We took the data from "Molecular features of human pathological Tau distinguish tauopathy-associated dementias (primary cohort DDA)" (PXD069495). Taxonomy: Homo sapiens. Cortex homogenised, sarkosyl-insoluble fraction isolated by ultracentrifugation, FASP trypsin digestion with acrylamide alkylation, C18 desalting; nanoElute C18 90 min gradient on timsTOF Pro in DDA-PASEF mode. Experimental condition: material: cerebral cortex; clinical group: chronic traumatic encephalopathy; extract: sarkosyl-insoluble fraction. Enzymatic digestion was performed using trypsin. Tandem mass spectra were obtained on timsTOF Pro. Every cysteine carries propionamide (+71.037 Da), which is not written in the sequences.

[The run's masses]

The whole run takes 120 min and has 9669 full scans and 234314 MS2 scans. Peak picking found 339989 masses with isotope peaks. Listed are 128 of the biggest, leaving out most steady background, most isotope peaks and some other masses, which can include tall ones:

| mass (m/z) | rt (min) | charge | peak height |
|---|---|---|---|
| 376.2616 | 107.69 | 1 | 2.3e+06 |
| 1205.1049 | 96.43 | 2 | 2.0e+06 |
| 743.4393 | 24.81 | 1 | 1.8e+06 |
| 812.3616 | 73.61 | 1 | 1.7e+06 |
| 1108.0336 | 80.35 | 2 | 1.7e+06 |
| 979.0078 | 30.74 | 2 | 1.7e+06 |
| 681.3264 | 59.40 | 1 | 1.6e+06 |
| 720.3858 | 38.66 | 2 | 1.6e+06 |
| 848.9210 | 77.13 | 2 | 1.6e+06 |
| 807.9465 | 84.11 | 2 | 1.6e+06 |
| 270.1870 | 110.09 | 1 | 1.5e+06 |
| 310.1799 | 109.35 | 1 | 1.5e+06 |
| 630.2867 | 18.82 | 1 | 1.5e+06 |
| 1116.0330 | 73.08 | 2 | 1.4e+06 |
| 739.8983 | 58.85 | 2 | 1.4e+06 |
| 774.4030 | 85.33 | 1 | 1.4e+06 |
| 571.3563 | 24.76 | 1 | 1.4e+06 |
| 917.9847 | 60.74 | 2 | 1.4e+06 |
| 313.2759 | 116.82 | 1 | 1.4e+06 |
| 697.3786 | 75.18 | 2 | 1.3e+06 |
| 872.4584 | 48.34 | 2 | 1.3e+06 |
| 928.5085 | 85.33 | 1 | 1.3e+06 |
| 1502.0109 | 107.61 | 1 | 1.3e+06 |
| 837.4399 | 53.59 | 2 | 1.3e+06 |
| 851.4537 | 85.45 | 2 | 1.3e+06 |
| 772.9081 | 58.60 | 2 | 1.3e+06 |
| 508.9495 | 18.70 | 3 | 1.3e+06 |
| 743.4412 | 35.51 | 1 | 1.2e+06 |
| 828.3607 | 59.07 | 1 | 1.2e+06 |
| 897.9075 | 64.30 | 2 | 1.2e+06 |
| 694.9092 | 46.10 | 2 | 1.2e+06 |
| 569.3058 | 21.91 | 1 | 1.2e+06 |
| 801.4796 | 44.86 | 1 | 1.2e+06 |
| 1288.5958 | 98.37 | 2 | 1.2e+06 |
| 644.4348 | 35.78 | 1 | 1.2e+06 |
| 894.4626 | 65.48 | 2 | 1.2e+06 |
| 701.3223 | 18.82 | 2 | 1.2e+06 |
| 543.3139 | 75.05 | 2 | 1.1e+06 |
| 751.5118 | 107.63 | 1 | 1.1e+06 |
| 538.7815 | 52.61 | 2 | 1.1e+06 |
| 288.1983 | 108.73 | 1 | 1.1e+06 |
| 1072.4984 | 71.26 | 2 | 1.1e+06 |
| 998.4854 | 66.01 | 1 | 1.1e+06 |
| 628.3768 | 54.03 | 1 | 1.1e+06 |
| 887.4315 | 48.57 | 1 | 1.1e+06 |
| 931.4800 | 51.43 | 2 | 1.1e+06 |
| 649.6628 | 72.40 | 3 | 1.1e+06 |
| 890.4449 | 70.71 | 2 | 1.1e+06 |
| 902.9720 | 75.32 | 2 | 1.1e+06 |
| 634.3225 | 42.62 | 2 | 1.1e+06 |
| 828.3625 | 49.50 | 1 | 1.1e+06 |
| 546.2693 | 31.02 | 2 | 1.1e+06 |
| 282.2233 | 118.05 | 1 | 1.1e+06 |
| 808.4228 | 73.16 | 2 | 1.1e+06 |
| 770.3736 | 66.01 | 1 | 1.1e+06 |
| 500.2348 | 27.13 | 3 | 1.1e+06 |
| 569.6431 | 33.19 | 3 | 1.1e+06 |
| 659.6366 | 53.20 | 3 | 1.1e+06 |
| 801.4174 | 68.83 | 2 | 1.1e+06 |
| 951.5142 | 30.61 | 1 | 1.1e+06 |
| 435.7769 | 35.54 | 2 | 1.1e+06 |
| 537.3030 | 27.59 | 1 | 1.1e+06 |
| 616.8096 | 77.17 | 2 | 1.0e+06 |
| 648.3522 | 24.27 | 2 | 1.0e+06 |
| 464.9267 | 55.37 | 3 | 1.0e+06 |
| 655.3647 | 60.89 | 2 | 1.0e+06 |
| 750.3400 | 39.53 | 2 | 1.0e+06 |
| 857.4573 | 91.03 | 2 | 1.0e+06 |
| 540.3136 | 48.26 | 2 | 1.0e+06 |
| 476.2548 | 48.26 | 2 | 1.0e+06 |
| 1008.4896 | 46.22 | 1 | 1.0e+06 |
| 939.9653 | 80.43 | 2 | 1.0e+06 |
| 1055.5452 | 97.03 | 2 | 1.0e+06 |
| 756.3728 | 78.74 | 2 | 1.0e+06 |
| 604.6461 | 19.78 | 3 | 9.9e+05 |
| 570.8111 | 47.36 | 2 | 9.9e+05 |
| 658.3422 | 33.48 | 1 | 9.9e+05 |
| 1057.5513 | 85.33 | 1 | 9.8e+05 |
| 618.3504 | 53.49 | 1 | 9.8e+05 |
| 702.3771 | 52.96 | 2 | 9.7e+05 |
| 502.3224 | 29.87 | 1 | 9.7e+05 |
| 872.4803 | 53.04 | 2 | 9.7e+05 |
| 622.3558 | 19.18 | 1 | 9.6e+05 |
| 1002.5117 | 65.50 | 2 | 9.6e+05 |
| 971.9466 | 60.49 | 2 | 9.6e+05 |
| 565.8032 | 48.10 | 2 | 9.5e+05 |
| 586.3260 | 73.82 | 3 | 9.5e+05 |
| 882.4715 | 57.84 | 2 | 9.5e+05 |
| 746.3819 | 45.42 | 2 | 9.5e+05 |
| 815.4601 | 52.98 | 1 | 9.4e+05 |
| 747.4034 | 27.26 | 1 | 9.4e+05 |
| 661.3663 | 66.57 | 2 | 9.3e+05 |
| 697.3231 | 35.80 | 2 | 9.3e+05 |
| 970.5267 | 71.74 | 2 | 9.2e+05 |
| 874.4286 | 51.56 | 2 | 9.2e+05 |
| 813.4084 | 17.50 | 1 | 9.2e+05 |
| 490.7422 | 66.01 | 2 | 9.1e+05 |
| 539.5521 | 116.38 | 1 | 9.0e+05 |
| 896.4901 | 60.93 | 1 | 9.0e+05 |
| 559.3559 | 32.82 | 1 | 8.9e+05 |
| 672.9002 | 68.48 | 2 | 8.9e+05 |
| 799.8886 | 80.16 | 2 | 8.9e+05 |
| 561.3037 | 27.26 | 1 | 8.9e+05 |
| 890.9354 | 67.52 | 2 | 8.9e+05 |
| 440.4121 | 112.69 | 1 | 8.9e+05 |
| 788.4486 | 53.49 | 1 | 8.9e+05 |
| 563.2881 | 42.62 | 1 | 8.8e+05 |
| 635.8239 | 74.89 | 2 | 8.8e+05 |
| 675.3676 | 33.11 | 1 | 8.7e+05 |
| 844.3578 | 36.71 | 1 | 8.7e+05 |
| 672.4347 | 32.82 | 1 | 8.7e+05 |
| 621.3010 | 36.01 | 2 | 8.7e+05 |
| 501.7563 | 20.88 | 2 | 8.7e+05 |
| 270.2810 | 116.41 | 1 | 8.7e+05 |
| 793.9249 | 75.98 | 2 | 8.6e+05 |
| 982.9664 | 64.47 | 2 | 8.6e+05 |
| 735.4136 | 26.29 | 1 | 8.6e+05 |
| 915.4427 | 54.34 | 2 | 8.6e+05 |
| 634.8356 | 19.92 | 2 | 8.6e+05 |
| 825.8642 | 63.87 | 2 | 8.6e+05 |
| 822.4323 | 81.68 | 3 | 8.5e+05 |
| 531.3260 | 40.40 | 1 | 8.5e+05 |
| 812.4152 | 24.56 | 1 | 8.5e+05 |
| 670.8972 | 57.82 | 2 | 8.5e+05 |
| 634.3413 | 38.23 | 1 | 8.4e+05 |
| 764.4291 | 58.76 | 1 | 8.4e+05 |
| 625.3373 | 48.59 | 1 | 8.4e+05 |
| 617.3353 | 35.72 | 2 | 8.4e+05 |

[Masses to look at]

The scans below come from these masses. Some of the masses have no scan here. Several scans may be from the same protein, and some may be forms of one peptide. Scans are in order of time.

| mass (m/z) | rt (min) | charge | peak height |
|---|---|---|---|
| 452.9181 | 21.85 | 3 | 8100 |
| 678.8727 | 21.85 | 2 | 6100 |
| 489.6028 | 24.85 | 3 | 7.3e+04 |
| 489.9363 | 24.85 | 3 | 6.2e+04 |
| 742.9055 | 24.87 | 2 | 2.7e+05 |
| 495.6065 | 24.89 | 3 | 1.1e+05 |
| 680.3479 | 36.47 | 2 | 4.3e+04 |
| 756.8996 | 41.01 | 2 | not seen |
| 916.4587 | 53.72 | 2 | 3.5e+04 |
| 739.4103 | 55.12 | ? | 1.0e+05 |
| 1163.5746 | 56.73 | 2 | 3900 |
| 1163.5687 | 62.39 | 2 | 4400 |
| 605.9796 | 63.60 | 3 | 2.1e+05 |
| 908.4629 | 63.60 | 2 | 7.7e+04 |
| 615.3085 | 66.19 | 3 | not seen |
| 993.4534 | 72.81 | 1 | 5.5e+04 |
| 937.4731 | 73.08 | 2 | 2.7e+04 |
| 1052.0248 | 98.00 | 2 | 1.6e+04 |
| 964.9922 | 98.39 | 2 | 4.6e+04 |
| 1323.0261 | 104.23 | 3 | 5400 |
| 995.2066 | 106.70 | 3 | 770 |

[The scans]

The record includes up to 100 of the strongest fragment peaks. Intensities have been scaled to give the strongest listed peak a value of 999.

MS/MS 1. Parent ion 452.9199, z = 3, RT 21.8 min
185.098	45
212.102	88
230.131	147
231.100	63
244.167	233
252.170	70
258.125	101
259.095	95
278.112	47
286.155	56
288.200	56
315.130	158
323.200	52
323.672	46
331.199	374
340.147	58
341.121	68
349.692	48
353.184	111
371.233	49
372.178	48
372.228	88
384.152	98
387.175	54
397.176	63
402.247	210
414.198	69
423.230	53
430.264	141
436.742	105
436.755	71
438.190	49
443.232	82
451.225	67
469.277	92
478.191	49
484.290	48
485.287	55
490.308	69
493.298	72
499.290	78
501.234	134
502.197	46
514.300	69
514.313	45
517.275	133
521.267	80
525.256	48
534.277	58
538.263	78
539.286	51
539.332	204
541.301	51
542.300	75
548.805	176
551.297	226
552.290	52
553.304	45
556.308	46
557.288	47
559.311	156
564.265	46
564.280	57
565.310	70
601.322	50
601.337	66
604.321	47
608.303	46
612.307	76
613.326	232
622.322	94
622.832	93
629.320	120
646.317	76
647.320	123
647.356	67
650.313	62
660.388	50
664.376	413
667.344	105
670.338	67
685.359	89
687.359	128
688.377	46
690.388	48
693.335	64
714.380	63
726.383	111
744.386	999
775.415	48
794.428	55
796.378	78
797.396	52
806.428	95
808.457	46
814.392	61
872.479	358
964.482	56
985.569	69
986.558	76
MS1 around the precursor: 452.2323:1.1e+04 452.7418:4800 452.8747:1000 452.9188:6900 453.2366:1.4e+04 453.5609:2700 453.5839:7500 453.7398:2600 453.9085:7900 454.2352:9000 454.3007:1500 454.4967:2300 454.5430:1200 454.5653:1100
What it could be:
  IEELKGQEVSPK, 0.99
What each peak is: {"244.167": "y2", "315.130": "internal GQE", "331.199": "y3", "372.178": "b3", "414.198": "internal GQEV", "430.264": "y4", "436.742": "y8^2+", "484.290": "y9-18^2+", "541.301": "y5-18", "548.805": "y10-18^2+", "557.288": "b10^2+", "559.311": "y5", "613.326": "y11-18^2+", "622.322": "y11^2+", "670.338": "y6-17", "687.359": "y6", "726.383": "y7-18", "744.386": "y7", "872.479": "y8", "985.569": "y9"}

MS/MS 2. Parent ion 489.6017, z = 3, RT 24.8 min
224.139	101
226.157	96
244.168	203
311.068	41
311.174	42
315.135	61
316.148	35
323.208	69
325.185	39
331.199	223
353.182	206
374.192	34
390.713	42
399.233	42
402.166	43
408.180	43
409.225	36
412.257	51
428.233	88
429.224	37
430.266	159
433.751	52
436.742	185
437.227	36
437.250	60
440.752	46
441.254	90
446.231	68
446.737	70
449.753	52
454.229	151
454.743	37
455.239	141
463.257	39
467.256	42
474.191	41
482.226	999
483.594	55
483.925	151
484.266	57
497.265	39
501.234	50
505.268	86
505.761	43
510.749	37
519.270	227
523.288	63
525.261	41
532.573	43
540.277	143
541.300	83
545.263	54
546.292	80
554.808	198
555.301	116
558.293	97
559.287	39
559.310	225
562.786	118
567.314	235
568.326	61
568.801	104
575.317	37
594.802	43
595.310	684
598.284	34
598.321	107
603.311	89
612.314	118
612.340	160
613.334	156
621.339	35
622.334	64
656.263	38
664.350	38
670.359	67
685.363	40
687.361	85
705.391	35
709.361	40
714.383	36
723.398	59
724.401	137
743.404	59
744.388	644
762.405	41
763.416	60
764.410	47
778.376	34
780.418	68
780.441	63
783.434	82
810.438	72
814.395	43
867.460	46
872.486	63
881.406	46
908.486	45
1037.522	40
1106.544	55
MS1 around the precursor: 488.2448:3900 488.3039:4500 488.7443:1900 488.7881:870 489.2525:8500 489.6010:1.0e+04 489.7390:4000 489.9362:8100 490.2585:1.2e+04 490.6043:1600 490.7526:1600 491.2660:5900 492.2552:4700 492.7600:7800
Compared with scan 1, this peptide measures about 110.05 Da heavier. The peaks in common include scan 1's y2, y3, y4, y5, y6, y7, y8 and y8^2+. Shifted by that mass, divided by the ion's charge: that scan's b3 to 482.226 (b4 here), b10^2+ to 612.314 (b11^2+ here).
What it could be:
  QIE(-18.01)ELKGQEVSPK, 0.50
  QIEE(-18.01)LKGQEVSPK, 0.35
Positional isomers that this scan does not fully resolve.
What each peak is under the best match: {"224.139": "b2-18", "226.157": "y2-18", "244.168": "y2", "316.148": "internal EVS", "325.185": "a3", "331.199": "y3", "353.182": "b3", "390.713": "b7^2+", "412.257": "y4-18", "428.233": "y8-17^2+", "430.266": "y4", "436.742": "y8^2+", "446.231": "b8-17^2+", "446.737": "b8-17^2+ isotope", "454.229": "a4", "454.743": "b8^2+", "482.226": "b4", "483.594": "precursor-18^3+", "483.925": "precursor-17^3+", "510.749": "b9-17^2+", "519.270": "b9^2+", "541.300": "y5-18", "559.310": "y5", "567.314": "a5", "568.801": "b10^2+", "595.310": "b5", "603.311": "b11-18^2+", "612.314": "b11^2+", "613.334": "y11^2+", "687.361": "y6", "705.391": "b6-18", "723.398": "b6", "744.388": "y7", "762.405": "b7-18", "780.418": "b7", "872.486": "y8", "908.486": "b8", "1037.522": "b9"}

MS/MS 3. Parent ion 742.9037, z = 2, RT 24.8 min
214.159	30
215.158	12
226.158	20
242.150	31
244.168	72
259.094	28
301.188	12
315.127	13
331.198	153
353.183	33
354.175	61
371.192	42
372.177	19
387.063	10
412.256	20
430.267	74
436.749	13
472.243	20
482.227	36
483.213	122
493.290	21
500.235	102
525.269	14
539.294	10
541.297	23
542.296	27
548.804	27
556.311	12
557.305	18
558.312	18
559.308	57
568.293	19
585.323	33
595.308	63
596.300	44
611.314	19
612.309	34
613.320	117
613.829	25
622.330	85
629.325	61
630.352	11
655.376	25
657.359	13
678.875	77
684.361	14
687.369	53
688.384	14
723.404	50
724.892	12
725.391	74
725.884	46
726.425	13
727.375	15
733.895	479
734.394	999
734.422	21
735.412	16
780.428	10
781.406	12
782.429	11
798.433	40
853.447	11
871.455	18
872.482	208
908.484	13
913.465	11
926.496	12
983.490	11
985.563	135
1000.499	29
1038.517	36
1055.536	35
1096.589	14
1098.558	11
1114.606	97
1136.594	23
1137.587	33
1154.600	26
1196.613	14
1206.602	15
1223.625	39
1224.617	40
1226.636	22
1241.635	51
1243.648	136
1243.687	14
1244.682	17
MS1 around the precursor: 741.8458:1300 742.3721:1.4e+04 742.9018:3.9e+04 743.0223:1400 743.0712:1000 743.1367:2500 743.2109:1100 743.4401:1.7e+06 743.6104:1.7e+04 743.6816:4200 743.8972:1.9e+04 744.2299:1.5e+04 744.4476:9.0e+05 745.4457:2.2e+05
Compared with scan 1, this peptide measures about 128.05 Da heavier. The peaks in common include scan 1's y3, y4, y5, y6, y8, y8^2+, y9 and y11^2+. Shifted by that mass: scan 1's b3 to 500.235 (b4 here).
What it could be:
  QIEELKGQEVSPK, 0.99
What each peak is: {"214.159": "a2", "242.150": "b2", "244.168": "y2", "259.094": "internal EE", "315.127": "internal GQE", "331.198": "y3", "353.183": "b3-18", "371.192": "b3", "372.177": "internal IEE", "412.256": "y4-18", "430.267": "y4", "436.749": "y8^2+", "472.243": "a4", "482.227": "b4-18", "483.213": "b4-17", "493.290": "y9^2+", "500.235": "b4", "541.297": "y5-18", "548.804": "y10-18^2+", "559.308": "y5", "585.323": "a5", "595.308": "b5-18", "596.300": "b5-17", "612.309": "b11-18^2+", "613.320": "b5", "622.330": "y11^2+", "678.875": "y12^2+", "687.369": "y6", "723.404": "b6-18", "733.895": "precursor-18^2+", "734.394": "precursor-17^2+", "780.428": "b7-18", "781.406": "b7-17", "798.433": "b7", "872.482": "y8", "908.484": "b8-18", "926.496": "b8", "985.563": "y9", "1038.517": "b9-17", "1055.536": "b9", "1096.589": "y10-18", "1114.606": "y10", "1136.594": "b10-18", "1137.587": "b10-17", "1154.600": "b10", "1223.625": "b11-18", "1224.617": "b11-17", "1226.636": "y11-17", "1241.635": "b11", "1243.648": "y11"}

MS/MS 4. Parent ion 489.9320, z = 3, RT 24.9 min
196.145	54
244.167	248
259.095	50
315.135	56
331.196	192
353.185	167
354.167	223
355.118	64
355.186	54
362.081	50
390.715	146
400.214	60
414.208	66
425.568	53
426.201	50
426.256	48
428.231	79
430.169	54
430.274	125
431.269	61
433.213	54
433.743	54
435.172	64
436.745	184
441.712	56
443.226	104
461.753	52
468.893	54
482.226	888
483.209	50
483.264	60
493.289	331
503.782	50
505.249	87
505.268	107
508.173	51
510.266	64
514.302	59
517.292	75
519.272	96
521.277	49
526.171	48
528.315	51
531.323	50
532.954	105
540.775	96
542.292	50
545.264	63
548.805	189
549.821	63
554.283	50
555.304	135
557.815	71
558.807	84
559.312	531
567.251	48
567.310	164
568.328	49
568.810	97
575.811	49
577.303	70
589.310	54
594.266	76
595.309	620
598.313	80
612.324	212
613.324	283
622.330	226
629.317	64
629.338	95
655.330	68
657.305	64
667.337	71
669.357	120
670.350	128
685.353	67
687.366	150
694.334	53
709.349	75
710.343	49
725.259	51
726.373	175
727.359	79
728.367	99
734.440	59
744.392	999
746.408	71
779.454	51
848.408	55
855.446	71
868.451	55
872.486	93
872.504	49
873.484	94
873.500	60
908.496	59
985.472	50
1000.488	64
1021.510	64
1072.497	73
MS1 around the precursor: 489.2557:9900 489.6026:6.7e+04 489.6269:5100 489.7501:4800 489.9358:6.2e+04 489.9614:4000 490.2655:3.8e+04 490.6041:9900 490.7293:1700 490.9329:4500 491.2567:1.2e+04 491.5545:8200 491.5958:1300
Compared with scan 3, the neutral mass is about 17.02 Da lighter. Recurring here: scan 3's y3, y4, y5, y6, y8, y8^2+, y9^2+ and y11^2+. Moved by the same mass: scan 3's b3 to 354.167, b4 to 483.209.
What it could be:
  (-17.03)-QIEELKGQEVSPK, 0.99
What each peak is: {"244.167": "y2", "259.095": "internal EE", "331.196": "y3", "354.167": "b3", "428.231": "y8-17^2+", "430.274": "y4", "436.745": "y8^2+", "443.226": "internal KGQE", "483.209": "b4", "493.289": "y9^2+", "542.292": "y5-17", "548.805": "y10-18^2+", "557.815": "y10^2+", "559.312": "y5", "613.324": "y11-18^2+", "622.330": "y11^2+", "669.357": "y6-18", "670.350": "y6-17", "687.366": "y6", "726.373": "y7-18", "727.359": "y7-17", "744.392": "y7", "855.446": "y8-17", "872.486": "y8", "873.484": "y8 isotope"}

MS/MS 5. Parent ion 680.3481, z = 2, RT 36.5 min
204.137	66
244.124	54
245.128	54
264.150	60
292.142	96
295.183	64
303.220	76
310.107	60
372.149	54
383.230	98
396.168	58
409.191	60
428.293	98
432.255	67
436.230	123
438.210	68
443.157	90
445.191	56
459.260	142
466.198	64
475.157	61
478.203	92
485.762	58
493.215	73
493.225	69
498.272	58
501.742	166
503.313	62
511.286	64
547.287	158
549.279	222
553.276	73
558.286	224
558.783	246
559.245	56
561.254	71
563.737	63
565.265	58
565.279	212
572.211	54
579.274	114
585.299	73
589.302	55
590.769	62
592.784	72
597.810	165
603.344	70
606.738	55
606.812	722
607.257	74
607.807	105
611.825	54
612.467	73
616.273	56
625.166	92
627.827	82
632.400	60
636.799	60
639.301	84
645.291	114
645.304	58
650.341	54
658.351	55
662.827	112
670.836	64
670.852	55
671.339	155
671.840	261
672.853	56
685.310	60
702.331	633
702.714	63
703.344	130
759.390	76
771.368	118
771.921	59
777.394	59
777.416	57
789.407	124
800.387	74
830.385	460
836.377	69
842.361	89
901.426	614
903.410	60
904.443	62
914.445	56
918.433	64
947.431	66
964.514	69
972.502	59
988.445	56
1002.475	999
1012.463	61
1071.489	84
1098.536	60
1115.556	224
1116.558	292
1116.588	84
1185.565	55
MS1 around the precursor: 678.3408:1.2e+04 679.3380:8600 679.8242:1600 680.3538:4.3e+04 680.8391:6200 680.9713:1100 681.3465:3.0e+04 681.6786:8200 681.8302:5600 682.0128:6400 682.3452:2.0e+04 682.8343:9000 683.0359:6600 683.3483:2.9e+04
What it could be:
  FPLTAQHENFR, 0.99
What each peak is: {"245.128": "b2", "383.230": "internal PLTA", "436.230": "y3", "438.210": "internal TAQH", "459.260": "b4", "493.225": "y8-17^2+", "501.742": "y8^2+", "511.286": "internal PLTAQ", "549.279": "y9-18^2+", "558.286": "y9^2+", "558.783": "y9^2+ isotope", "565.279": "y4", "597.810": "y10-18^2+", "606.812": "y10^2+", "658.351": "b6", "671.339": "precursor-18^2+", "671.840": "precursor-17^2+", "685.310": "y5-17", "702.331": "y5", "777.394": "b7-18", "830.385": "y6", "901.426": "y7", "1002.475": "y8", "1098.536": "y9-17", "1115.556": "y9", "1116.558": "y9 isotope", "1185.565": "b10"}

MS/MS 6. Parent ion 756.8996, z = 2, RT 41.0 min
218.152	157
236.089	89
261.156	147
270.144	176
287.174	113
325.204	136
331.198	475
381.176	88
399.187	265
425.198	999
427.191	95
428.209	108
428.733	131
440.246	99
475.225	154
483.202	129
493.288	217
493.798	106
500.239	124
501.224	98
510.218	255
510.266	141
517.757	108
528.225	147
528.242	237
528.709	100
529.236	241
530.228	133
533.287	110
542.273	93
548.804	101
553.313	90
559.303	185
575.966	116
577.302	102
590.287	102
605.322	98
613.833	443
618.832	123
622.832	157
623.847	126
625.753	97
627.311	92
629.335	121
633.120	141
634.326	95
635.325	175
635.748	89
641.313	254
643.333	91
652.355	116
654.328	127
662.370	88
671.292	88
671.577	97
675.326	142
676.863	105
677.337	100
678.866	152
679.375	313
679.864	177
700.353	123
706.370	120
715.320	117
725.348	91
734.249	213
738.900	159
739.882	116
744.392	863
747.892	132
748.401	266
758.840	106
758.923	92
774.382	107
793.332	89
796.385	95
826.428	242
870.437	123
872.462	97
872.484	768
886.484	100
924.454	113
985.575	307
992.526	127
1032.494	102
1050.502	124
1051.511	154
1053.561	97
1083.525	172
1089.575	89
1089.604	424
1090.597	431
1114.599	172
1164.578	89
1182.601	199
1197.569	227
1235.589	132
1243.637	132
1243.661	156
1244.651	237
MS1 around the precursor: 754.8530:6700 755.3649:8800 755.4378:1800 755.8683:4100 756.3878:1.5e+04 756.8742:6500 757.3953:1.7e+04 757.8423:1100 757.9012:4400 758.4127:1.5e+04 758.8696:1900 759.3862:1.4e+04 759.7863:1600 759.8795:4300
Relative to scan 3, this peptide measures about 27.99 Da heavier. Recurring here: scan 3's y3, y5, y8, y9, y9^2+, y10, y11 and y12^2+. Shifted by that mass: scan 3's b2 to 270.144, b3 to 399.187, b4 to 528.225, b5 to 641.313, b7 to 826.428.
What it could be:
  (+27.99)-QIEELKGQEVSPK, 0.90
What each peak is: {"270.144": "b2", "331.198": "y3", "381.176": "b3-18", "399.187": "b3", "493.288": "y9^2+", "500.239": "a4", "510.218": "b4-18", "528.225": "b4", "542.273": "b9^2+", "548.804": "y10-18^2+", "559.303": "y5", "635.325": "b11^2+", "641.313": "b5", "675.326": "b12-17^2+", "678.866": "y12^2+", "744.392": "y7", "747.892": "precursor-18^2+", "826.428": "b7", "872.484": "y8", "985.575": "y9", "1083.525": "b9", "1114.599": "y10", "1164.578": "b10-18", "1182.601": "b10", "1243.661": "y11"}

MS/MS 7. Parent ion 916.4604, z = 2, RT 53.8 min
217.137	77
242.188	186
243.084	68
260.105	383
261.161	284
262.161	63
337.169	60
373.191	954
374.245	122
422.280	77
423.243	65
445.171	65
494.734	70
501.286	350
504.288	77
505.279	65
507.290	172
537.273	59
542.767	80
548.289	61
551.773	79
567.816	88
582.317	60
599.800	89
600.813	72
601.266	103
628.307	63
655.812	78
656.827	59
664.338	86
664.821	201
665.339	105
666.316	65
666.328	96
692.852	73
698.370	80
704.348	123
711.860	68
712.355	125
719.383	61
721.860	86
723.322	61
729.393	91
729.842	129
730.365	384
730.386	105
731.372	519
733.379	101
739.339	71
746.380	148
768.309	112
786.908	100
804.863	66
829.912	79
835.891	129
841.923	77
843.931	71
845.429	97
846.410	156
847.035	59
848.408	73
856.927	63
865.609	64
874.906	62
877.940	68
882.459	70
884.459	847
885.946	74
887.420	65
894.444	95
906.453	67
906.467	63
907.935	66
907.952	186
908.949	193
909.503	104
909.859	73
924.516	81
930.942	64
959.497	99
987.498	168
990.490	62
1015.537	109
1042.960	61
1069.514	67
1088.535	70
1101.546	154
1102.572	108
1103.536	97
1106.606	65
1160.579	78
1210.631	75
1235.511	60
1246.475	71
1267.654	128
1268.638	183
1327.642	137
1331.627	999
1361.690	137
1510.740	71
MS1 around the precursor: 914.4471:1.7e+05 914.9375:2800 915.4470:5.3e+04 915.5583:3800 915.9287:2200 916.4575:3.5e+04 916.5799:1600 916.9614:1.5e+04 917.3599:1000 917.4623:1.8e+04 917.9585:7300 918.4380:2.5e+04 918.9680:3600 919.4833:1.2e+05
What it could be:
  MQLKPM(+15.99)EINPEMLNK, 0.99
What each peak is: {"242.188": "internal LK", "243.084": "b2-17", "260.105": "b2", "373.191": "b3", "374.245": "y3", "501.286": "b4", "505.279": "y4", "542.767": "b9-17^2+", "599.800": "b10^2+", "601.266": "internal PM(+15.99)EIN", "655.812": "b11-17^2+", "666.316": "y11^2+", "698.370": "y12-64^2+", "721.860": "y12-17^2+", "729.842": "b12^2+", "730.365": "y12^2+", "731.372": "y6", "786.908": "y13^2+", "841.923": "y14-18^2+", "845.429": "y7", "884.459": "precursor-64^2+", "907.952": "precursor-17^2+", "959.497": "a8", "987.498": "b8", "1101.546": "b9", "1327.642": "b11", "1331.627": "y11"}

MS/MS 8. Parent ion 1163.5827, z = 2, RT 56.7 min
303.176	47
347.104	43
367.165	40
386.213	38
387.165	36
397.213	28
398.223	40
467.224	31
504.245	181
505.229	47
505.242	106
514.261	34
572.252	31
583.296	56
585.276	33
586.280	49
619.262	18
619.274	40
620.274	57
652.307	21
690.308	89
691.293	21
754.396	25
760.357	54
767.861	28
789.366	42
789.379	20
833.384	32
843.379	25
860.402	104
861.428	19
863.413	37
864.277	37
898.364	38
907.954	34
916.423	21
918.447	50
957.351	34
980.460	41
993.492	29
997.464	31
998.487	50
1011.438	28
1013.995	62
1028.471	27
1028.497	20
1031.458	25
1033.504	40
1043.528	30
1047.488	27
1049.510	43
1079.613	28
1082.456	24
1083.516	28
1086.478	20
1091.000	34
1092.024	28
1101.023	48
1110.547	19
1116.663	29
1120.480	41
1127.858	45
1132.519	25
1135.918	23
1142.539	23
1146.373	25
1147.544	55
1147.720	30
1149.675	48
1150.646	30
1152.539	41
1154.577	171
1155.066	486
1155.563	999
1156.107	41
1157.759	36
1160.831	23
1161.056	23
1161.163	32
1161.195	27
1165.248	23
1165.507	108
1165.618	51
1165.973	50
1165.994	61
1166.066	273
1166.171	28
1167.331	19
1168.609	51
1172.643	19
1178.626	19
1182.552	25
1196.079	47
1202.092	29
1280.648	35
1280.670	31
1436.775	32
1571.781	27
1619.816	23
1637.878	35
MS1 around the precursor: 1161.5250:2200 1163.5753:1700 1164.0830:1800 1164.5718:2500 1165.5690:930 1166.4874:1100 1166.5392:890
What it could be:
  QTIGNSCGTIGLIHAVAN(+0.98)NQDK, 0.65
What each peak is: {"504.245": "y4", "514.261": "b5", "619.274": "y5", "690.308": "y6", "789.379": "y7", "843.379": "y8-17", "860.402": "y8", "980.460": "y9-17", "997.464": "y9", "1028.471": "b10-18", "1086.478": "b11-17", "1110.547": "y10", "1154.577": "precursor-18^2+", "1155.066": "precursor-17^2+", "1155.563": "precursor-17^2+ isotope", "1280.670": "y12", "1619.816": "b16-17"}

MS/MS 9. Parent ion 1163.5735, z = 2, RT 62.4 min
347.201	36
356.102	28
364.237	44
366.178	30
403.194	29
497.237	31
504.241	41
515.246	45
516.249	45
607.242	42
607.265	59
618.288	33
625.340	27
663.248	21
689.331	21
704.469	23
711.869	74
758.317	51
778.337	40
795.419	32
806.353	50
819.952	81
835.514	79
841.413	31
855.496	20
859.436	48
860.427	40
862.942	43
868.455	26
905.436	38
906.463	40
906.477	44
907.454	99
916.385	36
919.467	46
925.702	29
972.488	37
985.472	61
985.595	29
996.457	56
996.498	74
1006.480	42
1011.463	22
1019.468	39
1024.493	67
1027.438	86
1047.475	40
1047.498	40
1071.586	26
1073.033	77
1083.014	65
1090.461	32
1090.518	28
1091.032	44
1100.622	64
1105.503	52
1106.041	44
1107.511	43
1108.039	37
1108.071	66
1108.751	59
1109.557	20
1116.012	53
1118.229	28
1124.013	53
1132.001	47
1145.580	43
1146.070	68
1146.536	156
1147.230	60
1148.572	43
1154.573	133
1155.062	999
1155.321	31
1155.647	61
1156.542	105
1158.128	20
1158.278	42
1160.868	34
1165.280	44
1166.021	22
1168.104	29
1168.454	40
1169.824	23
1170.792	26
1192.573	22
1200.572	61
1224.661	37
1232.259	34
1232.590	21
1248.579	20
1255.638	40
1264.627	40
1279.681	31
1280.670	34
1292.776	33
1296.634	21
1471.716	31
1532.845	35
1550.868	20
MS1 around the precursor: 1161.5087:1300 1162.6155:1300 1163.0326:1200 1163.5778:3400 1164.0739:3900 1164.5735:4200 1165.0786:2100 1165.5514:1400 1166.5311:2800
What it could be:
  QTIGN(+0.98)SCGTIGLIHAVANNQDK, 0.65
  Q(+0.98)TIGNSCGTIGLIHAVANNQDK, 0.20
Positional isomers that this scan does not fully resolve.
What each peak is under the best match: {"364.237": "internal LIH", "497.237": "b5-18", "504.241": "y4", "515.246": "b5", "618.288": "y5", "689.331": "y6", "758.317": "b7-18", "841.413": "y8-18", "859.436": "y8", "862.942": "y16^2+", "906.463": "y17^2+", "916.385": "b9-18", "996.498": "y9", "1024.493": "b20-17^2+", "1047.475": "b10", "1090.518": "b21^2+", "1091.032": "y21-17^2+", "1109.557": "y10", "1154.573": "precursor-18^2+", "1155.062": "precursor-17^2+", "1200.572": "b12-17", "1279.681": "y12", "1532.845": "y15-18"}

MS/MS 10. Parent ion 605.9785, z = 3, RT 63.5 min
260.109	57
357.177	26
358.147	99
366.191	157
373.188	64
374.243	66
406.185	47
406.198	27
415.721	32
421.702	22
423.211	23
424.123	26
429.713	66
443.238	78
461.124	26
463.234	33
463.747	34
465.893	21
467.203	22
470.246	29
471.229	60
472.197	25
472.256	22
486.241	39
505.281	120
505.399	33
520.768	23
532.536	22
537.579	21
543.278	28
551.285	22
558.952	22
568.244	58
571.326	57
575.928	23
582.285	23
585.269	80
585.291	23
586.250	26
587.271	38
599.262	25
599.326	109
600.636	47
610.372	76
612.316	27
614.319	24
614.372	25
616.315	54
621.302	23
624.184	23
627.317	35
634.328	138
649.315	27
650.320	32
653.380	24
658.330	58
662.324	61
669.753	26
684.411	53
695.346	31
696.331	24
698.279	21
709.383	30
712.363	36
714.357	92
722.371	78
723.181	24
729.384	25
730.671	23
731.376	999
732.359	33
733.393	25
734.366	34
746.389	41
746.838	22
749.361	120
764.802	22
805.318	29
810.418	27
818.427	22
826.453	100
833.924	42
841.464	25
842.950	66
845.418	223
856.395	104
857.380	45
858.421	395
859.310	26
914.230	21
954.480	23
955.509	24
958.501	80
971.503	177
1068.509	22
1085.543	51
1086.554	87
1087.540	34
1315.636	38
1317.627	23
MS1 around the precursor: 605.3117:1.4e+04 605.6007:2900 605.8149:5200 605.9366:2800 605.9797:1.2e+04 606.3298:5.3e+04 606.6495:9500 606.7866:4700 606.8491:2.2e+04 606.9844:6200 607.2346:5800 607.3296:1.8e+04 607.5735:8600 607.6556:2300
Against scan 7, this peptide measures about 15.99 Da lighter. Recurring here: scan 7's b2, b3, y3, y4, y6 and y7. Shifted by that mass, divided by the ion's charge: that scan's b8 to 971.503, b9 to 1085.543, y11 to 1315.636, y11^2+ to 658.330, y12^2+ to 722.371.
What it could be:
  MQLKPMEINPEMLNK, 0.99
What each peak is: {"260.109": "b2", "357.177": "internal EIN", "366.191": "y6^2+", "373.188": "b3", "374.243": "y3", "423.211": "y7^2+", "429.713": "b7^2+", "471.229": "internal PMEI", "486.241": "internal KPME", "505.281": "y4", "543.278": "b9^2+", "585.269": "internal PMEIN", "616.315": "y5-18", "634.328": "y5", "649.315": "y11-18^2+", "658.330": "y11^2+", "712.363": "b6-17", "714.357": "y6-17", "722.371": "y12^2+", "729.384": "b6", "731.376": "y6", "833.924": "y14-18^2+", "842.950": "y14^2+", "845.418": "y7", "858.421": "b7", "954.480": "b8-17", "958.501": "y8", "971.503": "b8", "1068.509": "b9-17", "1085.543": "b9", "1087.540": "y9", "1315.636": "y11"}

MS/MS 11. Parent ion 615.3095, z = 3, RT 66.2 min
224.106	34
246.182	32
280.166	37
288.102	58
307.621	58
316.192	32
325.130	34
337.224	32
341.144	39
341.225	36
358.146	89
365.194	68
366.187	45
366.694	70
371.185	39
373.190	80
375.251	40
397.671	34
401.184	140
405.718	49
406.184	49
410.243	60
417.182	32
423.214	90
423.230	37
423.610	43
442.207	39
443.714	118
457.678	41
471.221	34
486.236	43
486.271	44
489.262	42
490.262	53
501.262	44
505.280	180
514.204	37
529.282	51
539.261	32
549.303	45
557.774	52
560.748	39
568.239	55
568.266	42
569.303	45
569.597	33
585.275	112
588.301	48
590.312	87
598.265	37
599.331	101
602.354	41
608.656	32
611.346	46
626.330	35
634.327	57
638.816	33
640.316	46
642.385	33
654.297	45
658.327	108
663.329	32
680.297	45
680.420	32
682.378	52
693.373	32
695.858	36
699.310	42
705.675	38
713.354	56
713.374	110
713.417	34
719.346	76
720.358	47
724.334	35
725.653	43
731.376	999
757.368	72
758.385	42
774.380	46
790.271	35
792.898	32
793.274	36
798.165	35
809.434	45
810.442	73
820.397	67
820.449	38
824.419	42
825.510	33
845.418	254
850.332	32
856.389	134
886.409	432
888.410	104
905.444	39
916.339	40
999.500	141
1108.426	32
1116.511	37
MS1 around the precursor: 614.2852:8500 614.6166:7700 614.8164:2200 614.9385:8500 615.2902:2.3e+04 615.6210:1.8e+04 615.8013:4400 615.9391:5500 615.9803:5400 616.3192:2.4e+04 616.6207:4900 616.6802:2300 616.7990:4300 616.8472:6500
Compared with scan 10, the neutral mass is about 27.99 Da heavier. Shared peaks include that scan's y4, y5, y6, y6^2+, y7, y7^2+ and y11^2+. Moved by the same mass, divided by the ion's charge: scan 10's b2 to 288.102, b3 to 401.184, b6 to 757.368, b7 to 886.409, b7^2+ to 443.714.
What it could be:
  (+27.99)-MQLKPMEINPEMLNK, 0.85
What each peak is: {"288.102": "b2", "341.144": "internal NPE", "358.146": "internal PME", "366.187": "y6^2+", "373.190": "a3", "401.184": "b3", "423.214": "y7^2+", "443.714": "b7^2+", "486.236": "internal KPME", "505.280": "y4", "529.282": "b4", "626.330": "b5", "634.327": "y5", "658.327": "y11^2+", "713.374": "y6-18", "731.376": "y6", "757.368": "b6", "845.418": "y7", "886.409": "b7", "999.500": "b8"}

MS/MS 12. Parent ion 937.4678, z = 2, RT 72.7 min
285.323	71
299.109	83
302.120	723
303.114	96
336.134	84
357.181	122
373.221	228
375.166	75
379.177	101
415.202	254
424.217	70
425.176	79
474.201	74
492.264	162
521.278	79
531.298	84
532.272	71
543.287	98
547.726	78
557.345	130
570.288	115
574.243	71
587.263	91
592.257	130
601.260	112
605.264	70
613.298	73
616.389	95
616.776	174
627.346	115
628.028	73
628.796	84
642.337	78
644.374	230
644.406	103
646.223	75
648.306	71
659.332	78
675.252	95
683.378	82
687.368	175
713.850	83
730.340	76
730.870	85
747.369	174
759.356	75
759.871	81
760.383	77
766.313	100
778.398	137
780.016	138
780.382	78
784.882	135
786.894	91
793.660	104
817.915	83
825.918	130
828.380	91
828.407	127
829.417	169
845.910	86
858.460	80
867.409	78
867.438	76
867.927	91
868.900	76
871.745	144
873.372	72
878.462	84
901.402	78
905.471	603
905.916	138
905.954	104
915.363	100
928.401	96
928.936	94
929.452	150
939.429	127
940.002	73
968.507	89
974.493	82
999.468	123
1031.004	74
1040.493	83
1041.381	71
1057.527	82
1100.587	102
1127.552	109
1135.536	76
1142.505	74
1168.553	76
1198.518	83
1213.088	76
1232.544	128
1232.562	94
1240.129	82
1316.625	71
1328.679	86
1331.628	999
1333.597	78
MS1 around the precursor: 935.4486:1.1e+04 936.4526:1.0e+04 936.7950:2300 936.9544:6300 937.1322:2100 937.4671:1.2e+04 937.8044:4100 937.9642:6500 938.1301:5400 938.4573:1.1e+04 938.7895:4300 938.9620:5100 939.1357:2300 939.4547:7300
Against scan 7, this peptide measures about 42.01 Da heavier. Recurring here: that scan's y11 and y13^2+. Shifted by that mass: scan 7's b2 to 302.120, b3 to 415.202, b4 to 543.287.
What it could be:
  (+42.01)-MQLKPMEINPEM(+15.99)LNK, 0.90
What each peak is: {"302.120": "b2", "375.166": "internal M(+15.99)LN", "415.202": "b3", "521.278": "y4", "543.287": "b4", "601.260": "internal PEM(+15.99)LN", "730.340": "y6-17", "747.369": "y6", "778.398": "y13-17^2+", "786.894": "y13^2+", "928.936": "precursor-17^2+", "974.493": "y8", "1127.552": "b9", "1331.628": "y11"}

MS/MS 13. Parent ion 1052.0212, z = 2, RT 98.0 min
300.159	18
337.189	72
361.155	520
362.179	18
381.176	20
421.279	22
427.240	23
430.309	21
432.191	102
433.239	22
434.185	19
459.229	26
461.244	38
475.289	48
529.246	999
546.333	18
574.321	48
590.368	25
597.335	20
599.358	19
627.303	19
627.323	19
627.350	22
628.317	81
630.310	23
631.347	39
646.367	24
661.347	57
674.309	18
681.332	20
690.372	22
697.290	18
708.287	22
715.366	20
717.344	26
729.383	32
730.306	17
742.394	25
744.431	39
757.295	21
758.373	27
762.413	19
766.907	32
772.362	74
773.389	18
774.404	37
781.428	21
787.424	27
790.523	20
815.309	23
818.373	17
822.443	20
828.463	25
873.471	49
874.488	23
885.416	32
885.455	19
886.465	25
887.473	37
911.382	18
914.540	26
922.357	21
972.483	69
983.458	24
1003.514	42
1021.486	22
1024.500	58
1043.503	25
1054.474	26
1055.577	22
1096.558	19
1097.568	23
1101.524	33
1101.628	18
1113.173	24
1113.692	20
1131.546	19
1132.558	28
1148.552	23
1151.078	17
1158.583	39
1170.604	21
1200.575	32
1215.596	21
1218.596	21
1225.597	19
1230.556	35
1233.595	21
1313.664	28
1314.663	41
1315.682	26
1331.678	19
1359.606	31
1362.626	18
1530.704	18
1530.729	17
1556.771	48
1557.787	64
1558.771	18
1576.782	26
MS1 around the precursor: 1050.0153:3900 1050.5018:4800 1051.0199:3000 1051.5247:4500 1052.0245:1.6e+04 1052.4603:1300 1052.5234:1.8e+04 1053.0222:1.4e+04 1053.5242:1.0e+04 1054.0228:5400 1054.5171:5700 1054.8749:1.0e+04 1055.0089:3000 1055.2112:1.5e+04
What it could be:
  FVDVLGLEEESLGSVPAPAC, 0.99
What each peak is: {"337.189": "internal PAPA", "361.155": "y3", "432.191": "y4", "461.244": "b4", "529.246": "y5", "546.333": "a5", "574.321": "b5", "628.317": "y6", "631.347": "b6", "744.431": "b7", "772.362": "y8", "873.471": "b8", "885.455": "y9", "972.483": "y10", "1043.503": "precursor-17^2+", "1101.524": "y11", "1131.546": "b10", "1200.575": "b11-18", "1218.596": "b11", "1230.556": "y12", "1313.664": "b12-18", "1314.663": "b12-18 isotope", "1331.678": "b12", "1359.606": "y13", "1556.771": "b15-18", "1557.787": "b15-18 isotope"}

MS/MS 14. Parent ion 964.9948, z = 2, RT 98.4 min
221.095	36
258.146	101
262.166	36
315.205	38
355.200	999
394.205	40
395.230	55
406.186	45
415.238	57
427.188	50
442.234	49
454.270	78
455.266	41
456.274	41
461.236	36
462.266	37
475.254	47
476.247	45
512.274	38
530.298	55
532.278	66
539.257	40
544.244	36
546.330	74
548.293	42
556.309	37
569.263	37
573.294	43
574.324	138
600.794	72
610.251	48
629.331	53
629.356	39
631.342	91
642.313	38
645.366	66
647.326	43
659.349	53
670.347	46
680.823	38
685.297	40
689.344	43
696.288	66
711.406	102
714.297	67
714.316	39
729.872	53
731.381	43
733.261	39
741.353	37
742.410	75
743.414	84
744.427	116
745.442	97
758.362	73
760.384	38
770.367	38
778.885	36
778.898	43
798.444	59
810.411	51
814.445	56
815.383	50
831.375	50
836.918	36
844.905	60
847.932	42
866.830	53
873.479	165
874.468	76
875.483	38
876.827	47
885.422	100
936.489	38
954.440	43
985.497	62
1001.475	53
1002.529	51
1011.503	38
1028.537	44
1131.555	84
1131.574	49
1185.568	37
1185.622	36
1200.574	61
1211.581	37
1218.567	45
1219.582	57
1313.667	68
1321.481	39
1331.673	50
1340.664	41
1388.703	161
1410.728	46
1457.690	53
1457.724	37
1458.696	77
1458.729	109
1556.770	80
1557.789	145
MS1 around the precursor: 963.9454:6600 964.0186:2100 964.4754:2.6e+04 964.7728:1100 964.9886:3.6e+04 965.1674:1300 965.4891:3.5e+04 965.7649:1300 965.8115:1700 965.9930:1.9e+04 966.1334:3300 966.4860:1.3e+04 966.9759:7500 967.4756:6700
Compared with scan 13, the neutral mass is about 174.05 Da lighter. The peaks in common include that scan's b4, b5, b6, b7, b8, b10 and b12. Moved by the same mass: scan 13's y4 to 258.146 (y3 here), y5 to 355.200 (y4 here), y6 to 454.270 (y5 here), y9 to 711.406 (y8 here), y10 to 798.444 (y9 here).
What it could be:
  FVDVLGLEEESLGSVPAPA, 0.99
What each peak is: {"258.146": "y3", "355.200": "y4", "454.270": "y5", "461.236": "b4", "546.330": "a5", "556.309": "b5-18", "574.324": "b5", "631.342": "b6", "711.406": "y8", "744.427": "b7", "798.444": "y9", "873.479": "b8", "1002.529": "b9", "1131.555": "b10", "1185.568": "y12", "1200.574": "b11-18", "1218.567": "b11", "1313.667": "b12-18", "1331.673": "b12", "1388.703": "b13", "1457.724": "b14-18", "1556.770": "b15-18"}

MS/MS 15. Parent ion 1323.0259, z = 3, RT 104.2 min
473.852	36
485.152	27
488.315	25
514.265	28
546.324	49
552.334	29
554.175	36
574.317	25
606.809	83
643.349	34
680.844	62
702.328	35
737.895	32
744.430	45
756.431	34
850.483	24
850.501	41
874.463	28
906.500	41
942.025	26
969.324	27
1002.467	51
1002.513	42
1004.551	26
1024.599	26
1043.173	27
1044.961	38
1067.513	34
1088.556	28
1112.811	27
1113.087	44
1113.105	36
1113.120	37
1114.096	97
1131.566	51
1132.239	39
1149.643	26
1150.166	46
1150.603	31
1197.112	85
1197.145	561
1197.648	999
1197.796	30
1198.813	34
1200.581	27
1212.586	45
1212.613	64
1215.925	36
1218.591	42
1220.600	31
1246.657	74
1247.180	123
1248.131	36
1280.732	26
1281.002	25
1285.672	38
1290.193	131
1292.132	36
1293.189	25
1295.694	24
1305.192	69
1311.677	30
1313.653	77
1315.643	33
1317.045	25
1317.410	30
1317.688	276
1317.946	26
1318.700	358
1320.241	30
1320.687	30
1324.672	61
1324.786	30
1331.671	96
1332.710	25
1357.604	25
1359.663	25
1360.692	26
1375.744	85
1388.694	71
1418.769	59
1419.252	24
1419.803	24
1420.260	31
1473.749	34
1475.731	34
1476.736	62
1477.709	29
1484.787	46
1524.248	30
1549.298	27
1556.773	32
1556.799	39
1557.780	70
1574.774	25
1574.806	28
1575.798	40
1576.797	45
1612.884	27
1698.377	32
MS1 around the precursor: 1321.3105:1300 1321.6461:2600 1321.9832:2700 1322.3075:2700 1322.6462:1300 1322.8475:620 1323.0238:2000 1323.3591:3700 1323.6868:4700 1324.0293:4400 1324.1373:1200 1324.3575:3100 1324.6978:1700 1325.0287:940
Against scan 13, this peptide measures about 1864.03 Da heavier. The peaks in common include scan 13's b5, b7, b10, b11 and b12.
What it could be:
  FVDVLGLEEESLGSVPAPACALLLLFPLTAQHENFR, 0.90
What each peak is: {"546.324": "a5", "574.317": "b5", "606.809": "y10^2+", "702.328": "y5", "744.430": "b7", "906.500": "y15^2+", "942.025": "y16^2+", "1002.467": "y8", "1002.513": "b9", "1113.105": "y19^2+", "1131.566": "b10", "1197.145": "y21^2+", "1197.648": "y21^2+ isotope", "1200.581": "b11-18", "1212.613": "y10", "1218.591": "b11", "1246.657": "y22^2+", "1290.193": "y23^2+", "1313.653": "b12-18", "1317.045": "precursor-18^3+", "1318.700": "y24^2+", "1331.671": "b12", "1359.663": "y11", "1360.692": "a13", "1388.694": "b13", "1418.769": "y26^2+", "1475.731": "b14", "1556.773": "b15-18", "1574.806": "b15", "1575.798": "b15 isotope", "1576.797": "b15 2nd isotope"}

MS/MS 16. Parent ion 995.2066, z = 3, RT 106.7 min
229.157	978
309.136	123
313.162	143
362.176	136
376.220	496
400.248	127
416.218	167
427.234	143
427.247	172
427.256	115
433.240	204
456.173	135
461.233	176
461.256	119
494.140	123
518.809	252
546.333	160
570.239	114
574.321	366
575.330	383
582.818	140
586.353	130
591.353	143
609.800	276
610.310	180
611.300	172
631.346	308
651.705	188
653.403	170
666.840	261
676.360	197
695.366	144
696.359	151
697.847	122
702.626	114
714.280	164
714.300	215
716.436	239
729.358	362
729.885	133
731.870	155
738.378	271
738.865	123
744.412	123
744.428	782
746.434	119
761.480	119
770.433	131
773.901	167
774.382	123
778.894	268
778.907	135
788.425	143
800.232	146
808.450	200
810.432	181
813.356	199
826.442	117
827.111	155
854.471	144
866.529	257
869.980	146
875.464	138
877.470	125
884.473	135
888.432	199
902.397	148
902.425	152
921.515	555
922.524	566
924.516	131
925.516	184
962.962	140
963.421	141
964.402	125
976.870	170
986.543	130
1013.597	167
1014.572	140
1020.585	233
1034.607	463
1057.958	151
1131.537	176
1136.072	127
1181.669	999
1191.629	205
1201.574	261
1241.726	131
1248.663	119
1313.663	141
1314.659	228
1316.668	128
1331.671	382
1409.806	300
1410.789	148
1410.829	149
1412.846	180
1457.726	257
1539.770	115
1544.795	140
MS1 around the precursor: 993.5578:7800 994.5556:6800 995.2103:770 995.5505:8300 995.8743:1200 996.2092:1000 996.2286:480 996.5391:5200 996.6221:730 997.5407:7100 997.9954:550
Against scan 13, this peptide measures about 880.57 Da heavier. Shared peaks include that scan's b4, b5, b6, b7, b10 and b12. Shifted by that mass: scan 13's y3 to 1241.726 (y11 here), y5 to 1409.806 (y13 here).
What it could be:
  FVDVLGLEEESLGSVPAPACALLLLFPL, 0.90
What each peak is: {"229.157": "y2", "362.176": "b3", "376.220": "y3", "427.256": "internal VDVL", "433.240": "a4", "461.233": "b4", "574.321": "b5", "631.346": "b6", "716.436": "a7", "744.428": "b7", "1131.537": "b10", "1241.726": "y11", "1313.663": "b12-18", "1331.671": "b12", "1409.806": "y13", "1457.726": "b14-18"}

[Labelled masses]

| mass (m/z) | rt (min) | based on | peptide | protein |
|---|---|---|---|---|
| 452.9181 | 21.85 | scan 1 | IEELKGQEVSPK | UCHL1 |
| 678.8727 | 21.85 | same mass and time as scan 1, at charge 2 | IEELKGQEVSPK | UCHL1 |
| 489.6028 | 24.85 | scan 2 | QIE(-18.01)ELKGQEVSPK (site uncertain) | UCHL1 |
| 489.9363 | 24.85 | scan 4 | (-17.03)-QIEELKGQEVSPK | UCHL1 |
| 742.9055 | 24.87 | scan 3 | QIEELKGQEVSPK | UCHL1 |
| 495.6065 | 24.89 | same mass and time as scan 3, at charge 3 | QIEELKGQEVSPK | UCHL1 |
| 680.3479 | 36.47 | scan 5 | FPLTAQHENFR | UCHL1 |
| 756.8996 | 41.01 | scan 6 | (+27.99)-QIEELKGQEVSPK | UCHL1 |
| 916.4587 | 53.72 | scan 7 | MQLKPM(+15.99)EINPEMLNK | UCHL1 |
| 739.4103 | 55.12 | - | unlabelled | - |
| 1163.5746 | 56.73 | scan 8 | QTIGNSCGTIGLIHAVAN(+0.98)NQDK (uncertain) | UCHL1, if the peptide is right |
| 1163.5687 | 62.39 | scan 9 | QTIGN(+0.98)SCGTIGLIHAVANNQDK (site uncertain) | UCHL1 |
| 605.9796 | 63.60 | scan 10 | MQLKPMEINPEMLNK | UCHL1 |
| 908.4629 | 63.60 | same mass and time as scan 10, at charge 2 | MQLKPMEINPEMLNK | UCHL1 |
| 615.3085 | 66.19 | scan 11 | (+27.99)-MQLKPMEINPEMLNK | UCHL1 |
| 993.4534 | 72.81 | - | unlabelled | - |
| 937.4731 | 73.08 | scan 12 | (+42.01)-MQLKPMEINPEM(+15.99)LNK | UCHL1 |
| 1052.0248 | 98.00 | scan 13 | FVDVLGLEEESLGSVPAPAC | UCHL1 |
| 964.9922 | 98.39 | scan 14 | FVDVLGLEEESLGSVPAPA | UCHL1 |
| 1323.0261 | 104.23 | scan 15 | FVDVLGLEEESLGSVPAPACALLLLFPLTAQHENFR | UCHL1 |
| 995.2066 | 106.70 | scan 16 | FVDVLGLEEESLGSVPAPACALLLLFPL | UCHL1 |

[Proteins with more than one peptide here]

- Scans 1, 2, 3, 4, 5, 6, 7, 9, 10, 11, 12, 13, 14, 15 and 16: 9 peptides of Ubiquitin carboxyl-terminal hydrolase isozyme L1 (UCHL1, P09936). These scans cover residues 1-15, 28-63, 66-78 and 84-105 of its 223 residues. Scan 8 may belong here too.